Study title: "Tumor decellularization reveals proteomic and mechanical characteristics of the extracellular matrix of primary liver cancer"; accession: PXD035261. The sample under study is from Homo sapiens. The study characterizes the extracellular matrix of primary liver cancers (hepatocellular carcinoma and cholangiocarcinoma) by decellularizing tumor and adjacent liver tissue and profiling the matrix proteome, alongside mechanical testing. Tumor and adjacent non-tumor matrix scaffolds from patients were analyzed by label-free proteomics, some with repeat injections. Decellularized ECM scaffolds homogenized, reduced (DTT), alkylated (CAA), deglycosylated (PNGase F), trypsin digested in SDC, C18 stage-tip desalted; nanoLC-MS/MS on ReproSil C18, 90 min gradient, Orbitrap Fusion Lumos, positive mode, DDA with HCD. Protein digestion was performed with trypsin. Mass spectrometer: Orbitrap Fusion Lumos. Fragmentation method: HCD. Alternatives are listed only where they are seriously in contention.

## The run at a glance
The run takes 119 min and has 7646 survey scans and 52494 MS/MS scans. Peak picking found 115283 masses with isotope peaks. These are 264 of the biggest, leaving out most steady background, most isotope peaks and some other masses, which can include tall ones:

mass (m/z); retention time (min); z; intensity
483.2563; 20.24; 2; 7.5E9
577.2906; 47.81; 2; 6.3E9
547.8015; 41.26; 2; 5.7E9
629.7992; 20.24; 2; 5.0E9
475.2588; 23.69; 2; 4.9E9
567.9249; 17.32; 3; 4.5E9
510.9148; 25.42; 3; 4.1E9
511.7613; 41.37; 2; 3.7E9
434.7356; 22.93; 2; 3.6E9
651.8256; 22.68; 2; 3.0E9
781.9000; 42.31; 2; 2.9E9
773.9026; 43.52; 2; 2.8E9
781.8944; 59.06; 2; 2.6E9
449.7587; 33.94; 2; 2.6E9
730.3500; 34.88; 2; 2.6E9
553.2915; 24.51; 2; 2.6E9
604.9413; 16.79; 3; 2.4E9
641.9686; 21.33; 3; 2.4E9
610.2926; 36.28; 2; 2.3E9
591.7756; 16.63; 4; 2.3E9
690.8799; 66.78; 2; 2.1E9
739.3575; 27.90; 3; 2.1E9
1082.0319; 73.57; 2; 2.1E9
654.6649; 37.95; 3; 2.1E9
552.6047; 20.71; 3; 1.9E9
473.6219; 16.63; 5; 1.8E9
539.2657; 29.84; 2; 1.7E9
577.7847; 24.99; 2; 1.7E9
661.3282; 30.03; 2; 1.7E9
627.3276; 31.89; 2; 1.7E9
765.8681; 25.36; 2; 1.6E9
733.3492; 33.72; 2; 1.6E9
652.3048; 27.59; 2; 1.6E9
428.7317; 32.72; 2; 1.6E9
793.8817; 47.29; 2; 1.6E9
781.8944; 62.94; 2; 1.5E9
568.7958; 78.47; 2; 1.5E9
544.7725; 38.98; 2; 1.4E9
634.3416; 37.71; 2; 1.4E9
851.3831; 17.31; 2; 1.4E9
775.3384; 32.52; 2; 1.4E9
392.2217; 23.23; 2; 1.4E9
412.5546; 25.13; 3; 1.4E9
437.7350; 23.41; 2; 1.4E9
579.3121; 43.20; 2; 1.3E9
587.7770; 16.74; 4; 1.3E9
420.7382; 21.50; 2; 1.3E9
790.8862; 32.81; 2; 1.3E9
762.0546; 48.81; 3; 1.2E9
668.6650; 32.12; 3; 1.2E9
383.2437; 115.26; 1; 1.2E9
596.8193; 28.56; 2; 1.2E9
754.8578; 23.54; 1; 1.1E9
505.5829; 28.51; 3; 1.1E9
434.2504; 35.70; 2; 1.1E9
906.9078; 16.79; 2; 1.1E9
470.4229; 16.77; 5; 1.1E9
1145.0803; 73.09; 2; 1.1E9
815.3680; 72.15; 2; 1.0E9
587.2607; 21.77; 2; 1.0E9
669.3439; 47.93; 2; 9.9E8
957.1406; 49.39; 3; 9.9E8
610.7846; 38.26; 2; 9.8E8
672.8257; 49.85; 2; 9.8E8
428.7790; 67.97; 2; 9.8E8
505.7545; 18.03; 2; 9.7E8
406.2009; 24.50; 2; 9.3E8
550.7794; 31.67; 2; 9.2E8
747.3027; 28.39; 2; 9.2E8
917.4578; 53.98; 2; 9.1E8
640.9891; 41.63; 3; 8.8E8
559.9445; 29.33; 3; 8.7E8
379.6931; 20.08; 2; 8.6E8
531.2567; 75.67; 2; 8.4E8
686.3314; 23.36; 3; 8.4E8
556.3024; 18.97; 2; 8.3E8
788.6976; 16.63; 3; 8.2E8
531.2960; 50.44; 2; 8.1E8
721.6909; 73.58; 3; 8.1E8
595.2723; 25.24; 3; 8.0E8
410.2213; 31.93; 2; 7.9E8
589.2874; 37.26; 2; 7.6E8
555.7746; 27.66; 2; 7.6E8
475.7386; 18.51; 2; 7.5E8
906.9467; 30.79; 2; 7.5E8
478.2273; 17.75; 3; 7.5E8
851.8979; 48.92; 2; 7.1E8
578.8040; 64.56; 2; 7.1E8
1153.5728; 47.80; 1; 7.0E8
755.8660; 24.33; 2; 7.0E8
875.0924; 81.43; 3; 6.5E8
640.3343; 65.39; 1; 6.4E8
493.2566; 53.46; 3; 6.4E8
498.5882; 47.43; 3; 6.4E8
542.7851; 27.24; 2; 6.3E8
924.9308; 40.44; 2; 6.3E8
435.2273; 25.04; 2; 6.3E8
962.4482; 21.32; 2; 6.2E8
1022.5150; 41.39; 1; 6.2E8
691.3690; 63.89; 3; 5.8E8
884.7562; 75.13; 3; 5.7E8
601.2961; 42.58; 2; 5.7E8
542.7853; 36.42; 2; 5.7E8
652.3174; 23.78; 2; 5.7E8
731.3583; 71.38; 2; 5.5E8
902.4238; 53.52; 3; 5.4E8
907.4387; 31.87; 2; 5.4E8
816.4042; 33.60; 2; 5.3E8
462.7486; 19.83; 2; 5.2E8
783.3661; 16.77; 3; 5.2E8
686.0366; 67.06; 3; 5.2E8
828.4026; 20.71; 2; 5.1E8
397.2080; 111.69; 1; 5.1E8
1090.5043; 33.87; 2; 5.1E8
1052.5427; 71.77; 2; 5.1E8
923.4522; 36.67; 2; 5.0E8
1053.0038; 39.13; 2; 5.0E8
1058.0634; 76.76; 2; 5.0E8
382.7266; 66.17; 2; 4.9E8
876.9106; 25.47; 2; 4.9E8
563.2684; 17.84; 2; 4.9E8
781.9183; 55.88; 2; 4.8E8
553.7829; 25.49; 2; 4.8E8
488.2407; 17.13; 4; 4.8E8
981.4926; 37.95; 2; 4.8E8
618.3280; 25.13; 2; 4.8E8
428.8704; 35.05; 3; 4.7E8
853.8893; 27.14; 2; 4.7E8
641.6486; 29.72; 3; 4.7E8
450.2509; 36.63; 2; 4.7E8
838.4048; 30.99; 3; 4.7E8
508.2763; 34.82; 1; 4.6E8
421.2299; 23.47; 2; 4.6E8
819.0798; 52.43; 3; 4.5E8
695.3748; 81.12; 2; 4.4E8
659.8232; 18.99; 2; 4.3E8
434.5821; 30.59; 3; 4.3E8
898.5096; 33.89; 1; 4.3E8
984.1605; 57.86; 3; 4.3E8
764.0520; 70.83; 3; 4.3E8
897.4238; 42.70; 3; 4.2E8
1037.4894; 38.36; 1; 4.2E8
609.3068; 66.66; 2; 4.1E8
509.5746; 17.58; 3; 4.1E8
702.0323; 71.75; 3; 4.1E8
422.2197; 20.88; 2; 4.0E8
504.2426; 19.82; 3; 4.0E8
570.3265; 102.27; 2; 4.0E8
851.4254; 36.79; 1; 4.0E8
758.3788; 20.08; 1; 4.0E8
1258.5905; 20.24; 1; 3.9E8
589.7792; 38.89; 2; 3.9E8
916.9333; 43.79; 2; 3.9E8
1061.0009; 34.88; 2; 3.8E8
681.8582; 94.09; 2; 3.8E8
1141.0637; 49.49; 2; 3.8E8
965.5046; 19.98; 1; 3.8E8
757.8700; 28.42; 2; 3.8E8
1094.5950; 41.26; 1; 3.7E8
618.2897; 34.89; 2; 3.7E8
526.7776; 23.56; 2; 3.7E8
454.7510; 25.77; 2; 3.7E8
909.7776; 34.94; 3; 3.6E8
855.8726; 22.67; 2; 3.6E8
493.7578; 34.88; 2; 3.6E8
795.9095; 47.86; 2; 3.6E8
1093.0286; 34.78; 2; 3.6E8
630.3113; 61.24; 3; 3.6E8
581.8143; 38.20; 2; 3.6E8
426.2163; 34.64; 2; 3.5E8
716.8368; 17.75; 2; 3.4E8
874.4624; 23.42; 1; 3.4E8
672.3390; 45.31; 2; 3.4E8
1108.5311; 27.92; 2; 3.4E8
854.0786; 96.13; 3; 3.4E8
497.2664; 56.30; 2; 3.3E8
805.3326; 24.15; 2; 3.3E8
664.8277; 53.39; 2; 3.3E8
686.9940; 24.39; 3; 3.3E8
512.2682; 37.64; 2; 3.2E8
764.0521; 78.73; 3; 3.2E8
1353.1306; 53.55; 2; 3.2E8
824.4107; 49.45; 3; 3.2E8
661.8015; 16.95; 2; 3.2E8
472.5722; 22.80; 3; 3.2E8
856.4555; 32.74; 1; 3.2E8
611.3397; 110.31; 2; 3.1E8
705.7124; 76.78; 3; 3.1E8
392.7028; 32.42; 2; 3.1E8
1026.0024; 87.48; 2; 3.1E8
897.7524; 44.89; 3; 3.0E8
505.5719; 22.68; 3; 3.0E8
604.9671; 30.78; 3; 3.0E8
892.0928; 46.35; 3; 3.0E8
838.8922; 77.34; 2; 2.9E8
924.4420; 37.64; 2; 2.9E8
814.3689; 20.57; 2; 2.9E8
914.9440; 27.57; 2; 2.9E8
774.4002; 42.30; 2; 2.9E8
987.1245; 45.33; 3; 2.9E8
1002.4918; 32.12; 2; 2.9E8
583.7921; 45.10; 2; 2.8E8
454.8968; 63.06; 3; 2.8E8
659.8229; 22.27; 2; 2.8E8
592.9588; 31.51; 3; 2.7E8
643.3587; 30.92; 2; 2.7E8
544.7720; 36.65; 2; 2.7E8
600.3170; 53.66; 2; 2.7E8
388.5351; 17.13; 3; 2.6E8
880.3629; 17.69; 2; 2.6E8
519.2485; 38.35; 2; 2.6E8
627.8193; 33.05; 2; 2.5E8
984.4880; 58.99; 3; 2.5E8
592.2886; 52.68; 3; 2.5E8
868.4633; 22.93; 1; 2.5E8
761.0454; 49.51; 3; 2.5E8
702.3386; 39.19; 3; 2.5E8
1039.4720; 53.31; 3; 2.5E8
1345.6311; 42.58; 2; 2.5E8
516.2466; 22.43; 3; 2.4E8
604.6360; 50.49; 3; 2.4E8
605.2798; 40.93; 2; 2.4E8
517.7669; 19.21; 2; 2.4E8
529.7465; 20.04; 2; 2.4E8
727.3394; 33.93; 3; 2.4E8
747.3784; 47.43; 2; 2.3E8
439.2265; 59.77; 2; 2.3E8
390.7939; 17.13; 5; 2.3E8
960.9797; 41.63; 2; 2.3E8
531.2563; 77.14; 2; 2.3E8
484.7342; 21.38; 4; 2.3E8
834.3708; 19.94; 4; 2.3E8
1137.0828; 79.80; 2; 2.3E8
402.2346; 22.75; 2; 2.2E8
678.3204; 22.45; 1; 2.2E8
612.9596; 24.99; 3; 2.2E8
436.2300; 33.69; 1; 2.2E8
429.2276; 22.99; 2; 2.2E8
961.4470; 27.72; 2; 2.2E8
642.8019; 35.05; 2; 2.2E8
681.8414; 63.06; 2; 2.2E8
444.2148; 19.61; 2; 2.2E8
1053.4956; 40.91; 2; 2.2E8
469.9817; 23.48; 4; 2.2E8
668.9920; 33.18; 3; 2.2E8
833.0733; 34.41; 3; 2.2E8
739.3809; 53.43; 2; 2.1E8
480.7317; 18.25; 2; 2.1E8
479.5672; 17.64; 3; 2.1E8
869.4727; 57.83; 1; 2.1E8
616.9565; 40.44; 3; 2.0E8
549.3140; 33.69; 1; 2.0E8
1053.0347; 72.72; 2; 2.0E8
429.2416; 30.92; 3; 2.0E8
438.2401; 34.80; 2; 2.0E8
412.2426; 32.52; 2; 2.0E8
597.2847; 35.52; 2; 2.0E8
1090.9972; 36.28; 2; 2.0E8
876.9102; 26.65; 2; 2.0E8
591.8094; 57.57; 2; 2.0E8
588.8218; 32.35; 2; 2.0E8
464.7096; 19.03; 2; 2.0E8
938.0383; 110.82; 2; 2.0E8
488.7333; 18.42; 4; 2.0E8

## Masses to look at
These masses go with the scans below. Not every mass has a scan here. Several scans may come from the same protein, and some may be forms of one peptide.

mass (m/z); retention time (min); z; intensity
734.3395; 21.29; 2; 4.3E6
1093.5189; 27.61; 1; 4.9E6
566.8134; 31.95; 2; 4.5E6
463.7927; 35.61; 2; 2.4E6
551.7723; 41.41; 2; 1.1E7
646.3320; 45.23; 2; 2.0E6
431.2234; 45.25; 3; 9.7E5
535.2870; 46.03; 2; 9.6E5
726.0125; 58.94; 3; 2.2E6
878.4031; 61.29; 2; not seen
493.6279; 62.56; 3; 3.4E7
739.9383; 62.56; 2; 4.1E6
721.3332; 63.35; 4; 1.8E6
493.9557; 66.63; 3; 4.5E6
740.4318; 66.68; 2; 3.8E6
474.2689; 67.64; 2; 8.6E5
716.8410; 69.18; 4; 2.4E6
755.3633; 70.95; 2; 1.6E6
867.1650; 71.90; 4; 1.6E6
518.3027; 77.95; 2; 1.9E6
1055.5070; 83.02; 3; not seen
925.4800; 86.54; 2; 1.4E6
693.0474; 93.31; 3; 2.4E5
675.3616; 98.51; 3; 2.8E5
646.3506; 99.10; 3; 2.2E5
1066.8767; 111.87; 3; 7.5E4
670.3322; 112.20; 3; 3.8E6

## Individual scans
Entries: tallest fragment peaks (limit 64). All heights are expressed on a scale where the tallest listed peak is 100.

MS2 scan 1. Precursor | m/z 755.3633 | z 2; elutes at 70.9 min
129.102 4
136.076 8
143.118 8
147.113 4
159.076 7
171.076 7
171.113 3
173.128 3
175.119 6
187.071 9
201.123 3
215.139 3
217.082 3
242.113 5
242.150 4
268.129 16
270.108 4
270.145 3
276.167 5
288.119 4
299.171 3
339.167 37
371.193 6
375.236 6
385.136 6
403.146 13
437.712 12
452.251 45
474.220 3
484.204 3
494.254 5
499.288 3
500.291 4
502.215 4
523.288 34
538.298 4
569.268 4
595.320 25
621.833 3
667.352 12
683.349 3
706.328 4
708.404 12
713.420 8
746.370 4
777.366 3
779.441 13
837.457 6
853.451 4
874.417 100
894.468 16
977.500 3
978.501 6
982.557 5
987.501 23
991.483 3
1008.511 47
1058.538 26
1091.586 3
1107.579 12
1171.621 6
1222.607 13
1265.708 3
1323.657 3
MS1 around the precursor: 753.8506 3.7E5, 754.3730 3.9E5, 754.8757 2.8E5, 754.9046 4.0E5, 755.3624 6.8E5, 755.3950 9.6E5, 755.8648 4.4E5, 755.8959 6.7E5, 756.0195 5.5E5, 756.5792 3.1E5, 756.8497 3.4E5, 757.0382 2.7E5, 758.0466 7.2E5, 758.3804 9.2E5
What it could be:
  DATDVNDALGYVTR, 99%
From: Collagen alpha-1(VI) chain (COL6A1, P12109)
Matched peaks: 136.08 immonium Y | 159.08 a2 | 175.12 y1 | 187.07 b2 | 242.15 internal ALG | 270.11 b3-H2O | 276.17 y2 | 288.12 b3 | 375.24 y3 | 385.14 b4-H2O | 403.15 b4 | 474.22 a5 | 484.20 b5-H2O | 502.22 b5 | 538.30 y4 | 595.32 y5 | 708.40 y6 | 779.44 y7 | 894.47 y8 | 991.48 y9-NH3 | 1008.51 y9 | 1107.58 y10 | 1222.61 y11 | 1323.66 y12

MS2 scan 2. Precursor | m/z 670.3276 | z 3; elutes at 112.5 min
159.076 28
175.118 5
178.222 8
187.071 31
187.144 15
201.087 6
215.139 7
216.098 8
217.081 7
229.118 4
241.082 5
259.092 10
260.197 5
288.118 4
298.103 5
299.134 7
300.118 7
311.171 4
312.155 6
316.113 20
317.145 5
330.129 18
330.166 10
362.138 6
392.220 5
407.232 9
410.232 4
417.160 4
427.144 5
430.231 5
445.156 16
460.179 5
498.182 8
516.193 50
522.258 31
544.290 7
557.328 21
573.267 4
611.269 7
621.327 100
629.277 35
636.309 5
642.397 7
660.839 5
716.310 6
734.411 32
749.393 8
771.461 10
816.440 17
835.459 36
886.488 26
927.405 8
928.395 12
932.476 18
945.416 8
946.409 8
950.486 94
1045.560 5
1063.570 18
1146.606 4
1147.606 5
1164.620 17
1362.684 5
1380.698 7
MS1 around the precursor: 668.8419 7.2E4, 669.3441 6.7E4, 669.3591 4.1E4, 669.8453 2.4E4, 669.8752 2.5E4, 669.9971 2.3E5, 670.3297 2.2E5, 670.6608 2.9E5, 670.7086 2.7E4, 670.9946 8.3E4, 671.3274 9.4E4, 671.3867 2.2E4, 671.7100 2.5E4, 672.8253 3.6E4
What it could be:
  DAEEAISQTIDTIVDM[Oxidation]IK at M+1, 75%
  DAEEAISQ[Deamidated]TIDTIVDM[Oxidation]IK, 15%
From: Collagen alpha-1(VI) chain (COL6A1, P12109)
Matched peaks for the first candidate: 159.08 a2 | 187.07 b2 | 187.14 internal TI-CO | 201.09 internal AE | 215.14 internal TI | 216.10 internal SQ | 217.08 internal DT | 229.12 internal ID | 241.08 internal EE-H2O | 259.09 internal EE | 260.20 y2 | 288.12 a3 | 298.10 b3-H2O | 299.13 internal SQT-H2O | 312.16 internal TID-H2O | 316.11 b3 | 317.15 internal SQT | 330.13 internal AEE | 330.17 internal TID | 362.14 internal VDM[Oxidation] | 407.23 y3 | 417.16 a4 | 427.14 b4-H2O | 430.23 internal ISQT | 445.16 b4 | 498.18 b5-H2O | 516.19 b5 | 522.26 y4 | 557.33 y5-CH4SO | 611.27 b6-H2O | 621.33 y5 | 629.28 b6 | 716.31 b7 | 734.41 y6 | 771.46 y7-CH4SO | 835.46 y7 | 886.49 y8-CH4SO | 927.41 b9-H2O | 928.40 b9-NH3 | 932.48 y8-H2O | 945.42 b9 | 950.49 y8 | 1045.56 y9-H2O | 1063.57 y9 | 1146.61 y10-H2O | 1147.61 y10-H2O isotope | 1164.62 y10 | 1362.68 y12-NH3

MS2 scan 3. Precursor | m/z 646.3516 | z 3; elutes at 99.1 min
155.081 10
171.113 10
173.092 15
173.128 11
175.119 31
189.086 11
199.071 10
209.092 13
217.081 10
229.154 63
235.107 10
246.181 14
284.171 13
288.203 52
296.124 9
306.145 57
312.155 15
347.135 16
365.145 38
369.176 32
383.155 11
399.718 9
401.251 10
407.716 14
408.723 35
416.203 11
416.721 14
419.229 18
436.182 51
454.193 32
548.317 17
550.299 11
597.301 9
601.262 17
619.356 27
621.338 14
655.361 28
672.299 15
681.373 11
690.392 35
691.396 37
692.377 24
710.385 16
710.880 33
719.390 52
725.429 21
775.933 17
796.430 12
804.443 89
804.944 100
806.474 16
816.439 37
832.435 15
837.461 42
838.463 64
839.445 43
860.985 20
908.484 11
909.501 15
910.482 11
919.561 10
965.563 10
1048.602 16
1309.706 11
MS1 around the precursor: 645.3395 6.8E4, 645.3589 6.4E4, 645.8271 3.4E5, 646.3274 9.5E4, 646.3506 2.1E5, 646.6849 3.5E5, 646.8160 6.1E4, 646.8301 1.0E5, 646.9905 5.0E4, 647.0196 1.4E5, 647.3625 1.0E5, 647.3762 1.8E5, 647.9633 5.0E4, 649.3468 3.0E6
What it could be:
  ESIGLQNFEIAKDFVVK, 99%
From: Collagen alpha-1(VI) chain (COL6A1, P12109)
Matched peaks: 173.13 y3 2+ | 189.09 a2 | 199.07 b2-H2O | 217.08 b2 | 229.15 y2-NH3 | 246.18 y2 | 312.16 b3-H2O | 369.18 b4-H2O | 655.36 y11 2+ | 710.39 y12-H2O 2+ | 710.88 y12-NH3 2+ | 719.39 y12 2+ | 775.93 y13 2+ | 804.44 y14 2+ | 804.94 y14 2+ isotope | 806.47 y7 | 860.99 y15 2+ | 919.56 y8 | 1048.60 y9 | 1309.71 y11

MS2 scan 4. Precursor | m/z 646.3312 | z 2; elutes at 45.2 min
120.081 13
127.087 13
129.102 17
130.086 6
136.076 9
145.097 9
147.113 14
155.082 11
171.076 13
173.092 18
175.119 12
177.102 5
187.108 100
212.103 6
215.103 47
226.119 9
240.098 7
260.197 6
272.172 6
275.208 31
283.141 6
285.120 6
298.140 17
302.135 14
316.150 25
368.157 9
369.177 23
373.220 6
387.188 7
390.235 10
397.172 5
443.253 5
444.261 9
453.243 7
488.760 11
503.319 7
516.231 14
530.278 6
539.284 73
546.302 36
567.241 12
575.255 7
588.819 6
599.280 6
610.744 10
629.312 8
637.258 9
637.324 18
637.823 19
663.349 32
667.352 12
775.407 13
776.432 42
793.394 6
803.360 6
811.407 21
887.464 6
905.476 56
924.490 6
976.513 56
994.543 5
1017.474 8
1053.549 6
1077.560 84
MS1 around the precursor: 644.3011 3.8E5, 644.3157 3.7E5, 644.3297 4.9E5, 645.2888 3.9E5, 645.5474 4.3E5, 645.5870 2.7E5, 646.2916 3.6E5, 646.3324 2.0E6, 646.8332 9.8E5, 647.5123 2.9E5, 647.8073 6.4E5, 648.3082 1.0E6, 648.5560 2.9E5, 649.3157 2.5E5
What it could be:
  N[Deamidated]VTAQ[Deamidated]IC[Carbamidomethyl]IDKK, 99%
From: Collagen alpha-1(VI) chain (COL6A1, P12109)
Matched peaks: 129.10 y1-H2O | 130.09 y1-NH3 | 145.10 internal TA-CO | 147.11 y1 | 155.08 internal TA-H2O | 173.09 internal TA | 187.11 a2 | 215.10 b2 | 275.21 y2 | 298.14 b3-H2O | 302.14 internal TAQ[Deamidated] | 316.15 b3 | 369.18 b4-H2O | 387.19 b4 | 390.24 y3 | 453.24 y7 2+ | 488.76 y8 2+ | 503.32 y4 | 516.23 b5 | 530.28 y9-H2O 2+ | 539.28 y9 2+ | 588.82 y10 2+ | 629.31 b6 | 637.32 prec-H2O 2+ | 637.82 prec-NH3 2+ | 663.35 y5 | 776.43 y6 | 887.46 y7-H2O | 905.48 y7 | 976.51 y8 | 1077.56 y9

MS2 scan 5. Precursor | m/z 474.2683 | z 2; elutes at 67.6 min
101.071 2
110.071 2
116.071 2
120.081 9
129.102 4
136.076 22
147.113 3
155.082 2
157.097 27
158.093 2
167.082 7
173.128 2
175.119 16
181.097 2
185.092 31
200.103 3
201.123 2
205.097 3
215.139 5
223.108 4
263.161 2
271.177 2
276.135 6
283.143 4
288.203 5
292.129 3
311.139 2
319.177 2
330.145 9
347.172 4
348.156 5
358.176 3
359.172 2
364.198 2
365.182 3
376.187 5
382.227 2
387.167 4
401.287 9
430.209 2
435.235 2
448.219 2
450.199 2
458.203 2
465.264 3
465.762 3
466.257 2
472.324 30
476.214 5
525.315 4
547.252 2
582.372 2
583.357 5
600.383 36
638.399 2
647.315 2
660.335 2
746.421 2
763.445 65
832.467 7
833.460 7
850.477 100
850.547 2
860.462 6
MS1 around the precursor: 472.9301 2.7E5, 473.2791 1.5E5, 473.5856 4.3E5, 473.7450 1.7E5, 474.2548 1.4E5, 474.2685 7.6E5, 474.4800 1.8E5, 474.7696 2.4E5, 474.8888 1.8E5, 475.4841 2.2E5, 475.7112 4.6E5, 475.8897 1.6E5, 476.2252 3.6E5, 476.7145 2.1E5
What it could be:
  PSYQALLR, 99%
From: Collagen alpha-1(VI) chain (COL6A1, P12109)
Matched peaks: 101.07 immonium Q | 136.08 immonium Y | 157.10 a2 | 158.09 y1-NH3 | 167.08 b2-H2O | 175.12 y1 | 185.09 b2 | 200.10 internal QA | 271.18 y2-NH3 | 288.20 y2 | 292.13 internal YQ | 330.15 b3-H2O | 348.16 b3 | 382.23 y6 2+ | 401.29 y3 | 448.22 a4 | 450.20 internal SYQA | 458.20 b4-H2O | 465.26 prec-H2O 2+ | 472.32 y4 | 476.21 b4 | 547.25 b5 | 583.36 y5-NH3 | 600.38 y5 | 660.34 b6 | 746.42 y6-NH3 | 763.45 y6 | 832.47 y7-H2O | 850.48 y7

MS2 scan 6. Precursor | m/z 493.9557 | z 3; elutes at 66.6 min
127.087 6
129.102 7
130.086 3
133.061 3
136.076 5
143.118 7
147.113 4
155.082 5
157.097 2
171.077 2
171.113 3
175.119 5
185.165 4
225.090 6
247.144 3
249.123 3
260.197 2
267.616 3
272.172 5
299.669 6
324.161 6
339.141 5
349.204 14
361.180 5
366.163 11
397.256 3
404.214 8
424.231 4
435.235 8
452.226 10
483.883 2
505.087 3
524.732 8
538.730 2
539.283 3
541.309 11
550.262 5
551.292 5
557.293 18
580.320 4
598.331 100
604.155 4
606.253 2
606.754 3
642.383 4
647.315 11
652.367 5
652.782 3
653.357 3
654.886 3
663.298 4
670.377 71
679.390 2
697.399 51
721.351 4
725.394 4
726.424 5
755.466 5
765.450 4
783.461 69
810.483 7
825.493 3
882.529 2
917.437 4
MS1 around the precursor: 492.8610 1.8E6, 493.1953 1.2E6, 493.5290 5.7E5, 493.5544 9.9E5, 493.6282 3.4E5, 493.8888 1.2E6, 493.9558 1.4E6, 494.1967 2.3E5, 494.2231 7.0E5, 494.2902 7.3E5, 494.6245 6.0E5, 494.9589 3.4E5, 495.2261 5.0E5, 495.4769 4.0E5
What it could be:
  KGLEQ[Deamidated]LLVGGSHLK, 95%
From: Collagen alpha-1(VI) chain (COL6A1, P12109)
Matched peaks: 129.10 y1-H2O | 130.09 y1-NH3 | 143.12 internal GL-CO | 147.11 y1 | 157.10 internal VG | 171.11 internal GL | 260.20 y2 | 299.67 y6 2+ | 339.14 internal GGSH | 349.20 y7 2+ | 397.26 y3 | 539.28 b5-H2O | 541.31 y5 | 557.29 b5 | 580.32 y6-H2O | 598.33 y6 | 642.38 a6 | 652.37 b6-H2O | 653.36 b6-NH3 | 670.38 b6 | 679.39 y7-H2O | 697.40 y7 | 755.47 a7 | 765.45 b7-H2O | 783.46 b7 | 810.48 y8 | 882.53 b8

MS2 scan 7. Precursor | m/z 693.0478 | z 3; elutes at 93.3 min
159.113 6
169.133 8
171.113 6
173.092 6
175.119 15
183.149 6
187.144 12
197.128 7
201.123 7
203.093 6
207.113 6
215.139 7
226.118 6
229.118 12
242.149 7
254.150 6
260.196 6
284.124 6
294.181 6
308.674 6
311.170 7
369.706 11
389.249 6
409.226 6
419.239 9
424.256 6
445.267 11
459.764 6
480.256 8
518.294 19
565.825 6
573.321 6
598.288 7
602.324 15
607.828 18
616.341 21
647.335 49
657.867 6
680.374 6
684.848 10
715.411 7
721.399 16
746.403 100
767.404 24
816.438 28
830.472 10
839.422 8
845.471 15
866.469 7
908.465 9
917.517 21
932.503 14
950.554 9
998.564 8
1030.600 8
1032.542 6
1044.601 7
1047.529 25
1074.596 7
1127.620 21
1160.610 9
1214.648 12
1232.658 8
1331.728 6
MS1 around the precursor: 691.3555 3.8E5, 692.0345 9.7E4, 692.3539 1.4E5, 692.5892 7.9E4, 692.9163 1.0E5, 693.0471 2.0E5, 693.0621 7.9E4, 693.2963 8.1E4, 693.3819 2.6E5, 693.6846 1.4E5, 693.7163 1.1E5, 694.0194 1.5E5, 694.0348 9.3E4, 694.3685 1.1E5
What it could be:
  LGALQHTPVLDSVVEETLR, 99%
From: 7-alpha-hydroxycholest-4-en-3-one 12-alpha-hydroxylase (CYP8B1, Q9UNU6)
Matched peaks: 169.13 internal PV-CO | 171.11 b2 | 175.12 y1 | 187.14 internal TL-CO | 197.13 internal PV | 201.12 internal LD-CO | 215.14 internal TL | 229.12 internal LD | 242.15 b3 | 389.25 y3 | 480.26 internal LQHT | 518.29 y4 | 573.32 b11 2+ | 607.83 b12-H2O 2+ | 647.34 y5 | 721.40 b7 | 746.40 y6 | 845.47 y7 | 917.52 b9 | 932.50 y8 | 1030.60 b10 | 1047.53 y9 | 1127.62 b11-H2O | 1160.61 y10 | 1214.65 b12-H2O | 1232.66 b12 | 1331.73 b13

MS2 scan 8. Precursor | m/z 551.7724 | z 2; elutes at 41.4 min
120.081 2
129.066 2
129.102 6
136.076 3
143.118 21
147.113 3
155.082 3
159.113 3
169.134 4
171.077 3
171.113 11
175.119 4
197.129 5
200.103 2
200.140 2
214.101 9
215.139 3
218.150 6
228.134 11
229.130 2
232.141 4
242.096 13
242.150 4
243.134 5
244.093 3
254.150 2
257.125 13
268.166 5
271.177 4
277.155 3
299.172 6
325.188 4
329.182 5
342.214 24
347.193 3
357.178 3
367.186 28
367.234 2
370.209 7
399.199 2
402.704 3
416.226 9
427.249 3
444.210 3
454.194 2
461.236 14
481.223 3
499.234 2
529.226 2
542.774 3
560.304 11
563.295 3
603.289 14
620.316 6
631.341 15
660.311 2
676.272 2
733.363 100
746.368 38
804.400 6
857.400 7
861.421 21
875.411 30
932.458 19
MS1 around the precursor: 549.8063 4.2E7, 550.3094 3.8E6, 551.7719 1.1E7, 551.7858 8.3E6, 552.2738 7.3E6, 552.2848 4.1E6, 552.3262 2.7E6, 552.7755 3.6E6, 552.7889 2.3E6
What it could be:
  GGLEDAVNEAK, 99%
From: Collagen alpha-1(VI) chain (COL6A1, P12109)
Matched peaks: 129.10 y1-H2O | 147.11 y1 | 200.14 a3 | 218.15 y2 | 228.13 b3 | 329.18 y3-H2O | 347.19 y3 | 357.18 b4 | 444.21 y4-NH3 | 454.19 b5-H2O | 461.24 y4 | 560.30 y5 | 631.34 y6 | 746.37 y7 | 857.40 y8-H2O | 875.41 y8

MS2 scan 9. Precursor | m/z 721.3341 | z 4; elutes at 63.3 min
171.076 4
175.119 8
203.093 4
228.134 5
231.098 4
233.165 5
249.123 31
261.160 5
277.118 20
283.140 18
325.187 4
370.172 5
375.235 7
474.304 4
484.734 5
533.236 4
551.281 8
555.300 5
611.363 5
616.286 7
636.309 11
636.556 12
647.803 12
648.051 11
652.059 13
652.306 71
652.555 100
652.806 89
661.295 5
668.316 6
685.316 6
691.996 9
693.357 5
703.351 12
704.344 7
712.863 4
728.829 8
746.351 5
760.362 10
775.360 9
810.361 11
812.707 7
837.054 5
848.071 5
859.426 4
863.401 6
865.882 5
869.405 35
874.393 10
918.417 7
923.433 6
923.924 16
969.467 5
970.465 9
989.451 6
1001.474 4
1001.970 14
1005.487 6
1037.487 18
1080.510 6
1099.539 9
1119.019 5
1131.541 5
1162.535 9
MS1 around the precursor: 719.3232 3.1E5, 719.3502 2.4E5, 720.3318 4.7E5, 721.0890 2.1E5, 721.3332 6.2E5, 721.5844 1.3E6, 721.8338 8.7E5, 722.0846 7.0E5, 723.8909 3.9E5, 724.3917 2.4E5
What it could be:
  FEPGQSYAGVVQYSHSQ[Deamidated]M[Oxidation]Q[Deamidated]EHVSLR, 85%
  none of these, 15%
From: Collagen alpha-1(VI) chain (COL6A1, P12109)
Matched peaks: 175.12 y1 | 228.13 internal AGV | 249.12 a2 | 277.12 b2 | 283.14 internal PGQ | 370.17 internal PGQS | 375.24 y3 | 474.30 y4 | 533.24 internal PGQSY | 611.36 y5 | 616.29 y15 3+ | 652.31 y23 4+ | 652.56 y23 4+ isotope | 652.81 y23 4+ 2nd isotope | 668.32 y17 3+ | 685.32 y11 2+ | 692.00 y18 3+ | 728.83 y12 2+ | 746.35 y19 3+ | 775.36 y20 3+ | 810.36 y13 2+ | 837.05 y22 3+ | 865.88 y14-NH3 2+ | 869.41 b16 2+ | 874.39 y14 2+ | 923.92 y15 2+ | 1001.97 y17 2+ | 1005.49 y18-CH4SO 2+ | 1037.49 y18 2+ | 1119.02 y19 2+ | 1162.54 y20 2+

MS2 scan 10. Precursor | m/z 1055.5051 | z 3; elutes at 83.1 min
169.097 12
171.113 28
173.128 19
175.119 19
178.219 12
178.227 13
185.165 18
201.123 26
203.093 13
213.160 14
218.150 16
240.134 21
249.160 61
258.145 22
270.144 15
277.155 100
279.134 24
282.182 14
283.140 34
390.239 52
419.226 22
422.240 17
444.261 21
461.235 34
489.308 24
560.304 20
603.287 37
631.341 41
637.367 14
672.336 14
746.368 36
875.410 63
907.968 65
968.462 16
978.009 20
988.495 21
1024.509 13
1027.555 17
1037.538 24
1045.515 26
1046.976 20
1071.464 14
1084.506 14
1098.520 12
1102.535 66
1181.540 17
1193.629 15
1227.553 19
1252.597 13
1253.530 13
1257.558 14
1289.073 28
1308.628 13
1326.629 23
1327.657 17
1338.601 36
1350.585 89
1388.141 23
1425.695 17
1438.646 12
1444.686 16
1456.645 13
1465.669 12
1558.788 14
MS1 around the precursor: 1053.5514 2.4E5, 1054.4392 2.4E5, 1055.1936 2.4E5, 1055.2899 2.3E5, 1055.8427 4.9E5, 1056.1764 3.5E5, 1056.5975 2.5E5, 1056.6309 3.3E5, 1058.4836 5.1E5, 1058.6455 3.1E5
Compared with scan 8, this peptide measures about 2061.96 Da heavier. Shared peaks include scan 8's y2, y4, y5, y6, y7 and y8.
What it could be:
  YLIVVTDGHPLEGYKEPC[Trioxidation]GGLEDAVNEAK, 90%
From: Collagen alpha-1(VI) chain (COL6A1, P12109)
Matched peaks: 171.11 internal GL | 185.17 internal IV-CO | 201.12 y2-NH3 | 213.16 internal IV | 218.15 y2 | 240.13 internal KE-H2O | 249.16 a2 | 258.15 internal KE | 277.16 b2 | 390.24 b3 | 461.24 y4 | 489.31 b4 | 560.30 y5 | 631.34 y6 | 746.37 y7 | 875.41 y8 | 907.97 b16 2+ | 988.50 y9 | 1045.52 y10 | 1102.54 y11 | 1253.53 y12 | 1289.07 y24 2+ | 1338.60 y25 2+ | 1350.59 y13 | 1388.14 y26 2+ | 1444.69 y27 2+ | 1465.67 b27-NH3 2+

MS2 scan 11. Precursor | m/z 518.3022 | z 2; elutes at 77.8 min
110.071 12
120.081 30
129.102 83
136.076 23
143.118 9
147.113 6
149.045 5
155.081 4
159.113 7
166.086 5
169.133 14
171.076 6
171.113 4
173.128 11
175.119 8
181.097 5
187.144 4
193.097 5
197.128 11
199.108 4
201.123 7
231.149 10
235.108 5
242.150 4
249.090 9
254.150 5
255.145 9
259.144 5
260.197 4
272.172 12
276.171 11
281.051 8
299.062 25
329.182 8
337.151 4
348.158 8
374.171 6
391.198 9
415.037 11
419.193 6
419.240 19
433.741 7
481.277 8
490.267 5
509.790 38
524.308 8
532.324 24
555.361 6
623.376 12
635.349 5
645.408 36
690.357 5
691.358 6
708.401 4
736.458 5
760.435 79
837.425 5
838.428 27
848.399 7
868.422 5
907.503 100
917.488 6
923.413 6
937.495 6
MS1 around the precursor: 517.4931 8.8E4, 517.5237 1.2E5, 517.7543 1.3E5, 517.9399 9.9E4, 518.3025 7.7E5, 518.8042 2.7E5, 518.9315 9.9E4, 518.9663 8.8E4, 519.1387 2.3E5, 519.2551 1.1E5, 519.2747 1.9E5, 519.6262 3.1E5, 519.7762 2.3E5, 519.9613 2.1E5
What it could be:
  KFDLLFPR, 99%
From: 7-alpha-hydroxycholest-4-en-3-one 12-alpha-hydroxylase (CYP8B1, Q9UNU6)
Matched peaks: 120.08 immonium F | 175.12 y1 | 255.15 y2-NH3 | 259.14 b2-NH3 | 272.17 y2 | 276.17 b2 | 374.17 b3-NH3 | 391.20 b3 | 419.24 y3 | 509.79 prec-NH3 2+ | 532.32 y4 | 645.41 y5 | 760.44 y6 | 907.50 y7

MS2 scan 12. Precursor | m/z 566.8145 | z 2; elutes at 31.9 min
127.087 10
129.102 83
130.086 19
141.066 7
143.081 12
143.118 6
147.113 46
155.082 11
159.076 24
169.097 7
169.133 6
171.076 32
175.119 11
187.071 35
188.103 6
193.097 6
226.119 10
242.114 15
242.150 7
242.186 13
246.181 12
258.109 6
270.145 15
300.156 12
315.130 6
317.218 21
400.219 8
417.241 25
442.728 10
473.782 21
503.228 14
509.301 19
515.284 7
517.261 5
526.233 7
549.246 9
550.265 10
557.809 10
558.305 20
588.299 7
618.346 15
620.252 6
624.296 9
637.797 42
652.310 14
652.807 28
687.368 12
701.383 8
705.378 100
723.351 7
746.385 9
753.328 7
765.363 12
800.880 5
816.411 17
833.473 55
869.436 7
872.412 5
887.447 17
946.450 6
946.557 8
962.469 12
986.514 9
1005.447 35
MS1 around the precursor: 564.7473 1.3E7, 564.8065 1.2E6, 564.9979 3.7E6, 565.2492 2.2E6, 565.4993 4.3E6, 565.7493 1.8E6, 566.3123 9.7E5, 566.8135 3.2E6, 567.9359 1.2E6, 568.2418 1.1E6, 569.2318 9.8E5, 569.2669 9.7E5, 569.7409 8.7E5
What it could be:
  DALKSSVDAVK, 99%
From: Collagen alpha-1(VI) chain (COL6A1, P12109)
Matched peaks: 129.10 y1-H2O | 130.09 y1-NH3 | 147.11 y1 | 159.08 a2 | 187.07 b2 | 242.19 internal LK | 246.18 y2 | 300.16 b3 | 317.22 y3 | 417.24 y8 2+ | 473.78 y9 2+ | 509.30 y10 2+ | 515.28 b5 | 557.81 prec-H2O 2+ | 558.31 prec-NH3 2+ | 618.35 y6 | 687.37 y7-H2O | 701.38 b7 | 705.38 y7 | 816.41 b8 | 833.47 y8 | 869.44 b9-H2O | 887.45 b9 | 946.56 y9 | 986.51 b10

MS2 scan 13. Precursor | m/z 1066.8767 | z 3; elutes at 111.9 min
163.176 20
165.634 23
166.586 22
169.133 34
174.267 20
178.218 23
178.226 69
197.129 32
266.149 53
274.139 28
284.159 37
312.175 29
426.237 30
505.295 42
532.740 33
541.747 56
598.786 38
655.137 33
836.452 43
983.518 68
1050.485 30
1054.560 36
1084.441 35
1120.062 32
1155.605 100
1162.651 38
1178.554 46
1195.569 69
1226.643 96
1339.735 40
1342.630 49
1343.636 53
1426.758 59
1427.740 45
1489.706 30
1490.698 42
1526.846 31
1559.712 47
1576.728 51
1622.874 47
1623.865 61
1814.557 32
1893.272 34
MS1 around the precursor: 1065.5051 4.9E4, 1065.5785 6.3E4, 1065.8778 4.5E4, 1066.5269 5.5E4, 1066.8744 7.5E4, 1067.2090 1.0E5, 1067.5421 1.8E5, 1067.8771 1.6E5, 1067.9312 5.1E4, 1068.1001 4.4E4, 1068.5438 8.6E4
What it could be:
  QLAHQSN[Deamidated]STNIFFSPVSIATAFAM[Oxidation]LSLGTK, 30%
  QLAHQSNSTN[Deamidated]IFFSPVSIATAFAM[Oxidation]LSLGTK, 30%
  QLAHQ[Deamidated]SNSTNIFFSPVSIATAFAM[Oxidation]LSLGTK, 20%
  Q[Deamidated]LAHQSNSTNIFFSPVSIATAFAM[Oxidation]LSLGTK, 5%
  none of these, 15%
From: Alpha-1-antitrypsin (SERPINA1, P01009)
Matched peaks for the first candidate: 169.13 internal PV-CO | 197.13 internal PV | 266.15 internal SPV-H2O | 284.16 internal SPV | 505.30 y5 | 532.74 b10-H2O 2+ | 541.75 b10 2+ | 836.45 y8 | 983.52 y9 | 1054.56 y10 | 1155.61 y11 | 1162.65 y12-CH4SO | 1178.55 b11-NH3 | 1195.57 b11 | 1226.64 y12 | 1339.74 y13 | 1342.63 b12 | 1343.64 b12 isotope | 1426.76 y14 | 1489.71 b13 | 1490.70 b13 isotope | 1559.71 b14-NH3 | 1576.73 b14 | 1622.87 y16 | 1623.87 y16 isotope

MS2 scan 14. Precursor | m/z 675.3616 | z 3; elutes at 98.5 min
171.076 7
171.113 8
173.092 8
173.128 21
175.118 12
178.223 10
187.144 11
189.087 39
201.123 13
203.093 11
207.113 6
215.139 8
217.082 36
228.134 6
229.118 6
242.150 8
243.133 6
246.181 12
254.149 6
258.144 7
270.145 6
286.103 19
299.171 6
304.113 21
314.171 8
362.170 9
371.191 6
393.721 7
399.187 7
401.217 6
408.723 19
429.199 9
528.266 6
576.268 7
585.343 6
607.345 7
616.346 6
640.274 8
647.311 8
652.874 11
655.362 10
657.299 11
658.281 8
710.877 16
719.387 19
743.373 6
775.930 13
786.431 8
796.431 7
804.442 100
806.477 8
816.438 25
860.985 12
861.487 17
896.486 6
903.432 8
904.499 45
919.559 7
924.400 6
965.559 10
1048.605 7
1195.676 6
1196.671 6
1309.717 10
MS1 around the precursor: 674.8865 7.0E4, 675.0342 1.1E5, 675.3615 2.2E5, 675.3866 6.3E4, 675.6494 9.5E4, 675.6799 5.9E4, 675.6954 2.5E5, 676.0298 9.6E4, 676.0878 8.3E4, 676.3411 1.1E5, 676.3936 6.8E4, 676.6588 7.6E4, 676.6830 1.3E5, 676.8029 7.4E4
Compared with scan 3, the neutral mass is about 87.03 Da heavier. The peaks in common include scan 3's y8, y9, y11, y11 2+, y12 2+, y13 2+, y14 2+ and y15 2+. Shifted by that mass: scan 3's b2 to 304.11 (b3 here).
What it could be:
  SESIGLQNFEIAKDFVVK, 99%
From: Collagen alpha-1(VI) chain (COL6A1, P12109)
Matched peaks: 171.11 internal IG | 173.13 y3 2+ | 189.09 a2 | 201.12 internal SI | 215.14 internal EI-CO | 217.08 b2 | 242.15 internal LQ | 243.13 internal EI | 246.18 y2 | 258.14 internal SIG | 286.10 b3-H2O | 299.17 internal GLQ | 304.11 b3 | 314.17 internal EIA | 362.17 internal DFV | 399.19 b4-H2O | 607.35 y5 | 655.36 y11 2+ | 710.88 y12-NH3 2+ | 719.39 y12 2+ | 775.93 y13 2+ | 804.44 y14 2+ | 806.48 y7 | 860.99 y15 2+ | 861.49 y15 2+ isotope | 904.50 y16 2+ | 919.56 y8 | 1048.61 y9 | 1195.68 y10 | 1196.67 y10 isotope | 1309.72 y11

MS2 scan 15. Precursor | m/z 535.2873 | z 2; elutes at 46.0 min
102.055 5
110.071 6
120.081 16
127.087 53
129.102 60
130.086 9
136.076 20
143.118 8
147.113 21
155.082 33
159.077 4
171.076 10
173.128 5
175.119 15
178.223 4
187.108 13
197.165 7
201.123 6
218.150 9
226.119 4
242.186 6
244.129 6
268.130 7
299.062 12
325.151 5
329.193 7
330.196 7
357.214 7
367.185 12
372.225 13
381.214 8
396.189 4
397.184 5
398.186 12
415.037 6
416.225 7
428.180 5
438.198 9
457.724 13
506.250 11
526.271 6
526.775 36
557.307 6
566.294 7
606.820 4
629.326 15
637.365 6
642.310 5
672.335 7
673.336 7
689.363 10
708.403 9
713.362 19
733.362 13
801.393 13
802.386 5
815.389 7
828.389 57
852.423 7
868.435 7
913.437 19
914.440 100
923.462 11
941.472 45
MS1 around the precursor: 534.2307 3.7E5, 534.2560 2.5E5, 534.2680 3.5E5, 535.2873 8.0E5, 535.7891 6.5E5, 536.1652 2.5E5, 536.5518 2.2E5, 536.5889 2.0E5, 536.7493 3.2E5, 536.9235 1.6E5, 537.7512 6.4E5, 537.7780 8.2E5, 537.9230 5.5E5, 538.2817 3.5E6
What it could be:
  KLDFGQYAK, 99%
From: 7-alpha-hydroxycholest-4-en-3-one 12-alpha-hydroxylase (CYP8B1, Q9UNU6)
Matched peaks: 120.08 immonium F | 129.10 y1-H2O | 130.09 y1-NH3 | 136.08 immonium Y | 147.11 y1 | 201.12 y2-NH3 | 218.15 y2 | 242.19 b2 | 244.13 b4-NH3 2+ | 357.21 b3 | 381.21 y3 | 526.78 prec-NH3 2+ | 566.29 y5 | 672.34 b6-NH3 | 689.36 b6 | 713.36 y6 | 828.39 y7 | 852.42 b7 | 923.46 b8 | 941.47 y8

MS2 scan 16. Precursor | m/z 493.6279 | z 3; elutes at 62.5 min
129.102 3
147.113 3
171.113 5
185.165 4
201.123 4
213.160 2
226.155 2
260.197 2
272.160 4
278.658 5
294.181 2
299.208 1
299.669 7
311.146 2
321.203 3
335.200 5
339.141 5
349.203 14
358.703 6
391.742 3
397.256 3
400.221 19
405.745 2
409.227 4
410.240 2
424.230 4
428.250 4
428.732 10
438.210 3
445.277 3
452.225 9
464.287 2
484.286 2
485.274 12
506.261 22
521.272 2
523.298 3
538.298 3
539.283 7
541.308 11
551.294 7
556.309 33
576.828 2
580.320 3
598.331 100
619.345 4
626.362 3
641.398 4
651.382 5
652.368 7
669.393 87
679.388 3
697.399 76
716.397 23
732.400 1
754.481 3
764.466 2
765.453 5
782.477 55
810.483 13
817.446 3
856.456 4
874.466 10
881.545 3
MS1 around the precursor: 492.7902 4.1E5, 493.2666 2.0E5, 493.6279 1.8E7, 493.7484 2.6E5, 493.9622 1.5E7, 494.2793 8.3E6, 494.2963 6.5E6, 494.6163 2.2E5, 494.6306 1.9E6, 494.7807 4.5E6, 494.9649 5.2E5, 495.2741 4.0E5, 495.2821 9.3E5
Relative to scan 6, this peptide measures about 0.98 Da lighter. Shared peaks include that scan's y2, y3, y5, y6, y6 2+, y7, y7 2+ and y8. Moved by the same mass: that scan's b5 to 556.31, b6 to 669.39, b7 to 782.48, b8 to 881.55.
What it could be:
  KGLEQLLVGGSHLK, 99%
From: Collagen alpha-1(VI) chain (COL6A1, P12109)
Matched peaks: 129.10 y1-H2O | 147.11 y1 | 171.11 internal GL | 185.17 internal LV-CO | 213.16 internal LV | 260.20 y2 | 278.66 b5 2+ | 299.21 b3 | 299.67 y6 2+ | 335.20 b6 2+ | 339.14 internal GGSH | 349.20 y7 2+ | 391.74 b7 2+ | 397.26 y3 | 405.75 y8 2+ | 410.24 b4-H2O | 428.25 b4 | 484.29 y4 | 523.30 y5-H2O | 538.30 b5-H2O | 539.28 b5-NH3 | 541.31 y5 | 556.31 b5 | 580.32 y6-H2O | 598.33 y6 | 641.40 a6 | 651.38 b6-H2O | 652.37 b6-NH3 | 669.39 b6 | 679.39 y7-H2O | 697.40 y7 | 754.48 a7 | 764.47 b7-H2O | 765.45 b7-NH3 | 782.48 b7 | 810.48 y8 | 881.55 b8

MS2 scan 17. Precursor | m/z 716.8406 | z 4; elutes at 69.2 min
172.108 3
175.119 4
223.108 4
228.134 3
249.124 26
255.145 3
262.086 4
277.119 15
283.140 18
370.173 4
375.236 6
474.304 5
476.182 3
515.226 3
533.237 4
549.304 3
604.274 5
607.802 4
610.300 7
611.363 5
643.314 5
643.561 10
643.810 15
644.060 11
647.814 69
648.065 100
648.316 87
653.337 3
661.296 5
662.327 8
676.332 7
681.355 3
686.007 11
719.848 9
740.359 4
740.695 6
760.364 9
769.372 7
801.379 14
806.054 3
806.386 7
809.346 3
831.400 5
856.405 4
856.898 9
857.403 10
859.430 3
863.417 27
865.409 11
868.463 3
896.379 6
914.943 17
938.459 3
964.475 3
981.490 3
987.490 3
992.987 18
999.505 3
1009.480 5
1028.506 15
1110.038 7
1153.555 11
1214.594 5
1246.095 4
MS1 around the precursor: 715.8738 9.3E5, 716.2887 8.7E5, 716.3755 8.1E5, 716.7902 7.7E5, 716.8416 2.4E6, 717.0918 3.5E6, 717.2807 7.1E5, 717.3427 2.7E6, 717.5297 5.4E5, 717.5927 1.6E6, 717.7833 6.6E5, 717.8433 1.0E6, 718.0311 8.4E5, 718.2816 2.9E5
Relative to scan 9, this peptide measures about 17.97 Da lighter. Recurring here: that scan's b2, y1, y3, y4 and y5. Shifted by that mass, divided by the ion's charge: that scan's y11 2+ to 676.33, y12 2+ to 719.85, y13 2+ to 801.38, y14 2+ to 865.41, y15 2+ to 914.94.
What it could be:
  FEPGQSYAGVVQYSHSQMQEHVSLR, 99%
From: Collagen alpha-1(VI) chain (COL6A1, P12109)
Matched peaks: 175.12 y1 | 228.13 internal AGV | 249.12 a2 | 277.12 b2 | 283.14 internal PGQ | 370.17 internal PGQS | 375.24 y3 | 474.30 y4 | 533.24 internal PGQSY | 604.27 internal PGQSYA | 607.80 y10 2+ | 610.30 y15 3+ | 611.36 y5 | 647.81 y23 4+ | 648.07 y23 4+ isotope | 648.32 y23 4+ 2nd isotope | 662.33 y17 3+ | 676.33 y11 2+ | 686.01 y18 3+ | 719.85 y12 2+ | 740.36 y19 3+ | 740.70 y19 3+ isotope | 769.37 y20 3+ | 801.38 y13 2+ | 809.35 b7 | 856.41 y14-H2O 2+ | 856.90 y14-NH3 2+ | 857.40 y14-NH3 2+ isotope | 863.42 y23 3+ | 865.41 y14 2+ | 868.46 y7 | 914.94 y15 2+ | 964.48 y16 2+ | 981.49 y8-H2O | 992.99 y17 2+ | 999.51 y8 | 1028.51 y18 2+ | 1110.04 y19 2+ | 1153.56 y20 2+ | 1214.59 y10 | 1246.10 y22 2+

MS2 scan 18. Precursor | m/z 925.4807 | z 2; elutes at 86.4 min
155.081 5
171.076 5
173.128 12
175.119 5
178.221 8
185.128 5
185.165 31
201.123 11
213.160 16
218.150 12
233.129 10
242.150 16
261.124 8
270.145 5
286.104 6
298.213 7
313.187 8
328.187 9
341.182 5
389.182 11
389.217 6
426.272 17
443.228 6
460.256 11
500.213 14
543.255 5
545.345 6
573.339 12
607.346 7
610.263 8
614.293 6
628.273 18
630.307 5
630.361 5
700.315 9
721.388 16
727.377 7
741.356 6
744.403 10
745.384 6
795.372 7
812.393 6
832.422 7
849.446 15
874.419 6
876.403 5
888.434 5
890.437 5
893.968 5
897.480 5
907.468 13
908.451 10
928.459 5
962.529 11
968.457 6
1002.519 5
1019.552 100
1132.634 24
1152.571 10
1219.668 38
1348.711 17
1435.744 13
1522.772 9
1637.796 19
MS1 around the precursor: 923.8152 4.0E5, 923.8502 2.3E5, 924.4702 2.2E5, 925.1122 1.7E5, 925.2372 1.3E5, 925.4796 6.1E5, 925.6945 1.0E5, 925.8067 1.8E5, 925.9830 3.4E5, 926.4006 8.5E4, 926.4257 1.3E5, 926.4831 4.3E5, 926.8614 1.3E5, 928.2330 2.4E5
What it could be:
  VLDSSESIGLQNFEIAK, 99%
From: Collagen alpha-1(VI) chain (COL6A1, P12109)
Matched peaks: 185.13 internal IA | 185.17 a2 | 201.12 y2-NH3 | 213.16 b2 | 218.15 y2 | 242.15 internal LQ | 328.19 b3 | 607.35 y5 | 700.32 b7-H2O | 721.39 y6 | 832.42 y7-NH3 | 849.45 y7 | 888.43 b9 | 962.53 y8 | 1002.52 y9-NH3 | 1019.55 y9 | 1132.63 y10 | 1219.67 y11 | 1348.71 y12 | 1435.74 y13 | 1522.77 y14 | 1637.80 y15

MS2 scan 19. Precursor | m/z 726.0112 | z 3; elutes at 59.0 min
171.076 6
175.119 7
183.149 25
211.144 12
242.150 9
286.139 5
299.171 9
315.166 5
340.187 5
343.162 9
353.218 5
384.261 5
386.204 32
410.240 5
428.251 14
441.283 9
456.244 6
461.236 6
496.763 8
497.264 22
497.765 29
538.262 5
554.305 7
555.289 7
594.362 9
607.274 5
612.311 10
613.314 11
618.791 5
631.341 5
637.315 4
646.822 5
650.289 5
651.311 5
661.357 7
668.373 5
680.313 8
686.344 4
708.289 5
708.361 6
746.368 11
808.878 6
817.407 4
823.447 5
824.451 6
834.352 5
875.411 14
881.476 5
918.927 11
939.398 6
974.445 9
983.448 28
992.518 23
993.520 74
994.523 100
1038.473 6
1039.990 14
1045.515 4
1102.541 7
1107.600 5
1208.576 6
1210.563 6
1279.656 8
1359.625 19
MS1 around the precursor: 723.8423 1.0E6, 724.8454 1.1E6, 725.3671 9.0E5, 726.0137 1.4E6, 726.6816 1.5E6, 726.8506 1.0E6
Relative to scan 8, this peptide measures about 1073.48 Da heavier. Recurring here: scan 8's y4, y6, y7 and y8.
What it could be:
  PLEGYKEPC[Carbamidomethyl]GGLEDAVNEAK, 99%
From: Collagen alpha-1(VI) chain (COL6A1, P12109)
Matched peaks: 183.15 a2 | 211.14 b2 | 286.14 internal DAV | 340.19 b3 | 343.16 internal VNE | 461.24 y4 | 631.34 y6 | 651.31 b12 2+ | 680.31 y13 2+ | 746.37 y7 | 817.41 b7 | 875.41 y8 | 918.93 y17 2+ | 974.45 y18-H2O 2+ | 983.45 y18 2+ | 1039.99 y19 2+ | 1045.52 y10 | 1102.54 y11 | 1359.63 y13

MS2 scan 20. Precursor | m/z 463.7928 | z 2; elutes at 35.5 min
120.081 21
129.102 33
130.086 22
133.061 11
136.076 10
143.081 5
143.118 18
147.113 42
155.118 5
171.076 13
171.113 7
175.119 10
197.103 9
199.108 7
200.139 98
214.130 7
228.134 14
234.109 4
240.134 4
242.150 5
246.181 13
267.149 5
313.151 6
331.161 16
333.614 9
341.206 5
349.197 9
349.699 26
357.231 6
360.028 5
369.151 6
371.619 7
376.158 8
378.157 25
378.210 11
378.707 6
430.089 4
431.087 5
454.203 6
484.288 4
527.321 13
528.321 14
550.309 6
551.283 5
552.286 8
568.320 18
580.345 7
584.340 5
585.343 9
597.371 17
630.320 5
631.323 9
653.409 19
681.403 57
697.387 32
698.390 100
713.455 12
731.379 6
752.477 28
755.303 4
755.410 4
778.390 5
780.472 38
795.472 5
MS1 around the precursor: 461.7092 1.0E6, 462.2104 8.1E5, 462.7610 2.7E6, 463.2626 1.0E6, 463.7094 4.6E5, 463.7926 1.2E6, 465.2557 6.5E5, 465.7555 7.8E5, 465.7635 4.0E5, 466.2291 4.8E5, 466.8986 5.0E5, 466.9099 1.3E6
What it could be:
  GRPGLSLVK, 95%
From: Collagen alpha-1(VI) chain (COL6A1, P12109)
Matched peaks: 129.10 y1-H2O | 130.09 y1-NH3 | 147.11 y1 | 197.10 b2-NH3 | 214.13 b2 | 246.18 y2 | 341.21 b7 2+ | 357.23 y7 2+ | 550.31 b6-H2O | 568.32 b6 | 653.41 a7 | 681.40 b7 | 713.46 y7 | 752.48 a8 | 780.47 b8

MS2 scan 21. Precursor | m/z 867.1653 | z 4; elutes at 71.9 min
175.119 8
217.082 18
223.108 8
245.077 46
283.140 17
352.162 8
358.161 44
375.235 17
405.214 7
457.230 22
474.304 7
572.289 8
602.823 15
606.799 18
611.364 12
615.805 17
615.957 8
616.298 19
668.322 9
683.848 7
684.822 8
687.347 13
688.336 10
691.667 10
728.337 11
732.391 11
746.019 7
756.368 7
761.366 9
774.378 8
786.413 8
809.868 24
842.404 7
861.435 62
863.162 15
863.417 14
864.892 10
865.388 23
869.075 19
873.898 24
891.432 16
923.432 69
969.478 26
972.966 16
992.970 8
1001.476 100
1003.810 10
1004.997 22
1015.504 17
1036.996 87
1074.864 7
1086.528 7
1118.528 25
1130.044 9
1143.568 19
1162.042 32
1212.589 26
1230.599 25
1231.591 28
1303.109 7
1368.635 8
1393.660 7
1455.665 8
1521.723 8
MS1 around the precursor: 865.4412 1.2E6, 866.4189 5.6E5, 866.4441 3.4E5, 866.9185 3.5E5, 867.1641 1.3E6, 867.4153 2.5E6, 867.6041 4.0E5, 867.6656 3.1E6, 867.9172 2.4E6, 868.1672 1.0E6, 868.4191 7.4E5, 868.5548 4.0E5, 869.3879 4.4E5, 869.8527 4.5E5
Against scan 9, this peptide measures about 583.32 Da heavier. Recurring here: scan 9's y1, y3, y4 and y5.
What it could be:
  DELVKFEPGQSYAGVVQYSHSQ[Deamidated]M[Oxidation]QEHVSLR, 80%
  DELVKFEPGQSYAGVVQYSHSQM[Oxidation]Q[Deamidated]EHVSLR, 20%
From: Collagen alpha-1(VI) chain (COL6A1, P12109)
Matched peaks for the first candidate: 175.12 y1 | 217.08 a2 | 245.08 b2 | 283.14 internal PGQ | 358.16 b3 | 375.24 y3 | 405.21 internal KFE | 457.23 b4 | 474.30 y4 | 572.29 b10 2+ | 606.80 b11-H2O 2+ | 611.36 y5 | 615.81 b11 2+ | 615.96 y15 3+ | 684.82 y11 2+ | 688.34 b12-H2O 2+ | 691.67 y18 3+ | 728.34 y12 2+ | 732.39 b6 | 746.02 y19 3+ | 761.37 b14 2+ | 809.87 y13 2+ | 861.44 b7 | 864.89 y14-H2O 2+ | 865.39 y14-NH3 2+ | 869.08 y23 3+ | 873.90 y14 2+ | 891.43 y15-CH4SO 2+ | 923.43 y15 2+ | 969.48 y17-CH4SO 2+ | 972.97 y16 2+ | 992.97 y17-NH3 2+ | 1001.48 y17 2+ | 1003.81 y26 3+ | 1005.00 y18-CH4SO 2+ | 1015.50 b9 | 1037.00 y18 2+ | 1086.53 y19-CH4SO 2+ | 1118.53 y19 2+ | 1130.04 y20-CH4SO 2+ | 1143.57 b10 | 1162.04 y20 2+ | 1212.59 b11-H2O | 1230.60 b11 | 1303.11 y23 2+ | 1368.64 y11 | 1393.66 b12 | 1455.67 y12 | 1521.72 b14

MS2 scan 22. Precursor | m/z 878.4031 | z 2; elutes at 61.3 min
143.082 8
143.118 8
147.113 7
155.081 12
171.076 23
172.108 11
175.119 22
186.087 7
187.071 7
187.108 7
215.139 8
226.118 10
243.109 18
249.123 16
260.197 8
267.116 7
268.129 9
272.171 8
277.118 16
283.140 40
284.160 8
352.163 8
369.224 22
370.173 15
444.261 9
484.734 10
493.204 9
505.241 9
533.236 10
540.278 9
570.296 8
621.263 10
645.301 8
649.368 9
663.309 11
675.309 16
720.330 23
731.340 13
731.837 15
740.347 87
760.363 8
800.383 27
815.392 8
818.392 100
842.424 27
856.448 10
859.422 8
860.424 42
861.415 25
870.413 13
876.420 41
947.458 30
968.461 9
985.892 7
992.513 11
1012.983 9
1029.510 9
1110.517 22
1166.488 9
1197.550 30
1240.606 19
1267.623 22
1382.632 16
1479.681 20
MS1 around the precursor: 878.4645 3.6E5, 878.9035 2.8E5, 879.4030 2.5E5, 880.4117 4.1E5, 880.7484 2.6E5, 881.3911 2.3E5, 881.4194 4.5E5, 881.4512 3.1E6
What it could be:
  FEPGQSYAGVVQYSHS, 99%
From: Collagen alpha-1(VI) chain (COL6A1, P12109)
Matched peaks: 243.11 y2 | 249.12 a2 | 277.12 b2 | 283.14 internal PGQ | 370.17 internal PGQS | 493.20 y4 | 533.24 internal PGQSY | 621.26 y5 | 663.31 y12 2+ | 720.33 y6 | 731.34 y14-H2O 2+ | 731.84 y14-NH3 2+ | 740.35 y14 2+ | 876.42 y8 | 947.46 y9 | 1110.52 y10 | 1197.55 y11 | 1382.63 y13 | 1479.68 y14

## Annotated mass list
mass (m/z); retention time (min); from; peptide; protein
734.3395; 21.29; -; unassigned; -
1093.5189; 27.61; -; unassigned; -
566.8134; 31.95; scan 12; DALKSSVDAVK; COL6A1
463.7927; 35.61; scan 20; GRPGLSLVK; COL6A1
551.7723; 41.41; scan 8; GGLEDAVNEAK; COL6A1
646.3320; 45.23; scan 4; N[Deamidated]VTAQ[Deamidated]IC[Carbamidomethyl]IDKK; COL6A1
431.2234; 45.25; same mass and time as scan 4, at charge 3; N[Deamidated]VTAQ[Deamidated]IC[Carbamidomethyl]IDKK; COL6A1
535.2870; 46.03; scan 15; KLDFGQYAK; CYP8B1
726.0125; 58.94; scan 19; PLEGYKEPC[Carbamidomethyl]GGLEDAVNEAK; COL6A1
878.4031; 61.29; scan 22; FEPGQSYAGVVQYSHS; COL6A1
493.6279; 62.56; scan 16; KGLEQLLVGGSHLK; COL6A1
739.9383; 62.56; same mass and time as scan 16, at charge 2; KGLEQLLVGGSHLK; COL6A1
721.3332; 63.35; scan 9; FEPGQSYAGVVQYSHSQ[Deamidated]M[Oxidation]Q[Deamidated]EHVSLR; COL6A1
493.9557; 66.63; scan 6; KGLEQ[Deamidated]LLVGGSHLK; COL6A1
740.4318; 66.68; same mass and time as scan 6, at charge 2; KGLEQ[Deamidated]LLVGGSHLK; COL6A1
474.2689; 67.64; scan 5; PSYQALLR; COL6A1
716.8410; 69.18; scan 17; FEPGQSYAGVVQYSHSQMQEHVSLR; COL6A1
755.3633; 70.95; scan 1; DATDVNDALGYVTR; COL6A1
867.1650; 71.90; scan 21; DELVKFEPGQSYAGVVQYSHSQ[Deamidated]M[Oxidation]QEHVSLR (site uncertain); COL6A1
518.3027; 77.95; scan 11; KFDLLFPR; CYP8B1
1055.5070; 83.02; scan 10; YLIVVTDGHPLEGYKEPC[Trioxidation]GGLEDAVNEAK; COL6A1
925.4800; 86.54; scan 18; VLDSSESIGLQNFEIAK; COL6A1
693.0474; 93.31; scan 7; LGALQHTPVLDSVVEETLR; CYP8B1
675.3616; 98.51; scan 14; SESIGLQNFEIAKDFVVK; COL6A1
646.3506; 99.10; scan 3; ESIGLQNFEIAKDFVVK; COL6A1
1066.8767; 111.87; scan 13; QLAHQSN[Deamidated]STNIFFSPVSIATAFAM[Oxidation]LSLGTK (site uncertain); SERPINA1
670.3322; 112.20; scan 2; DAEEAISQTIDTIVDM[Oxidation]IK at M+1 (uncertain); COL6A1

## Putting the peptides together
- Scans 1, 2, 3, 4, 5, 6, 8, 9, 10, 12, 14, 16, 17, 18, 19, 20, 21 and 22: 16 peptides of Collagen alpha-1(VI) chain (COL6A1, P12109). These scans cover residues 111-121, 135-148, 152-180, 223-240, 619-640, 648-677, 782-790, 804-814, 912-925 and 1007-1014 of its 1028 residues.
- Scans 7, 11 and 15: 3 peptides of 7-alpha-hydroxycholest-4-en-3-one 12-alpha-hydroxylase (CYP8B1, Q9UNU6). These scans cover residues 96-104, 208-215 and 331-349 of its 501 residues.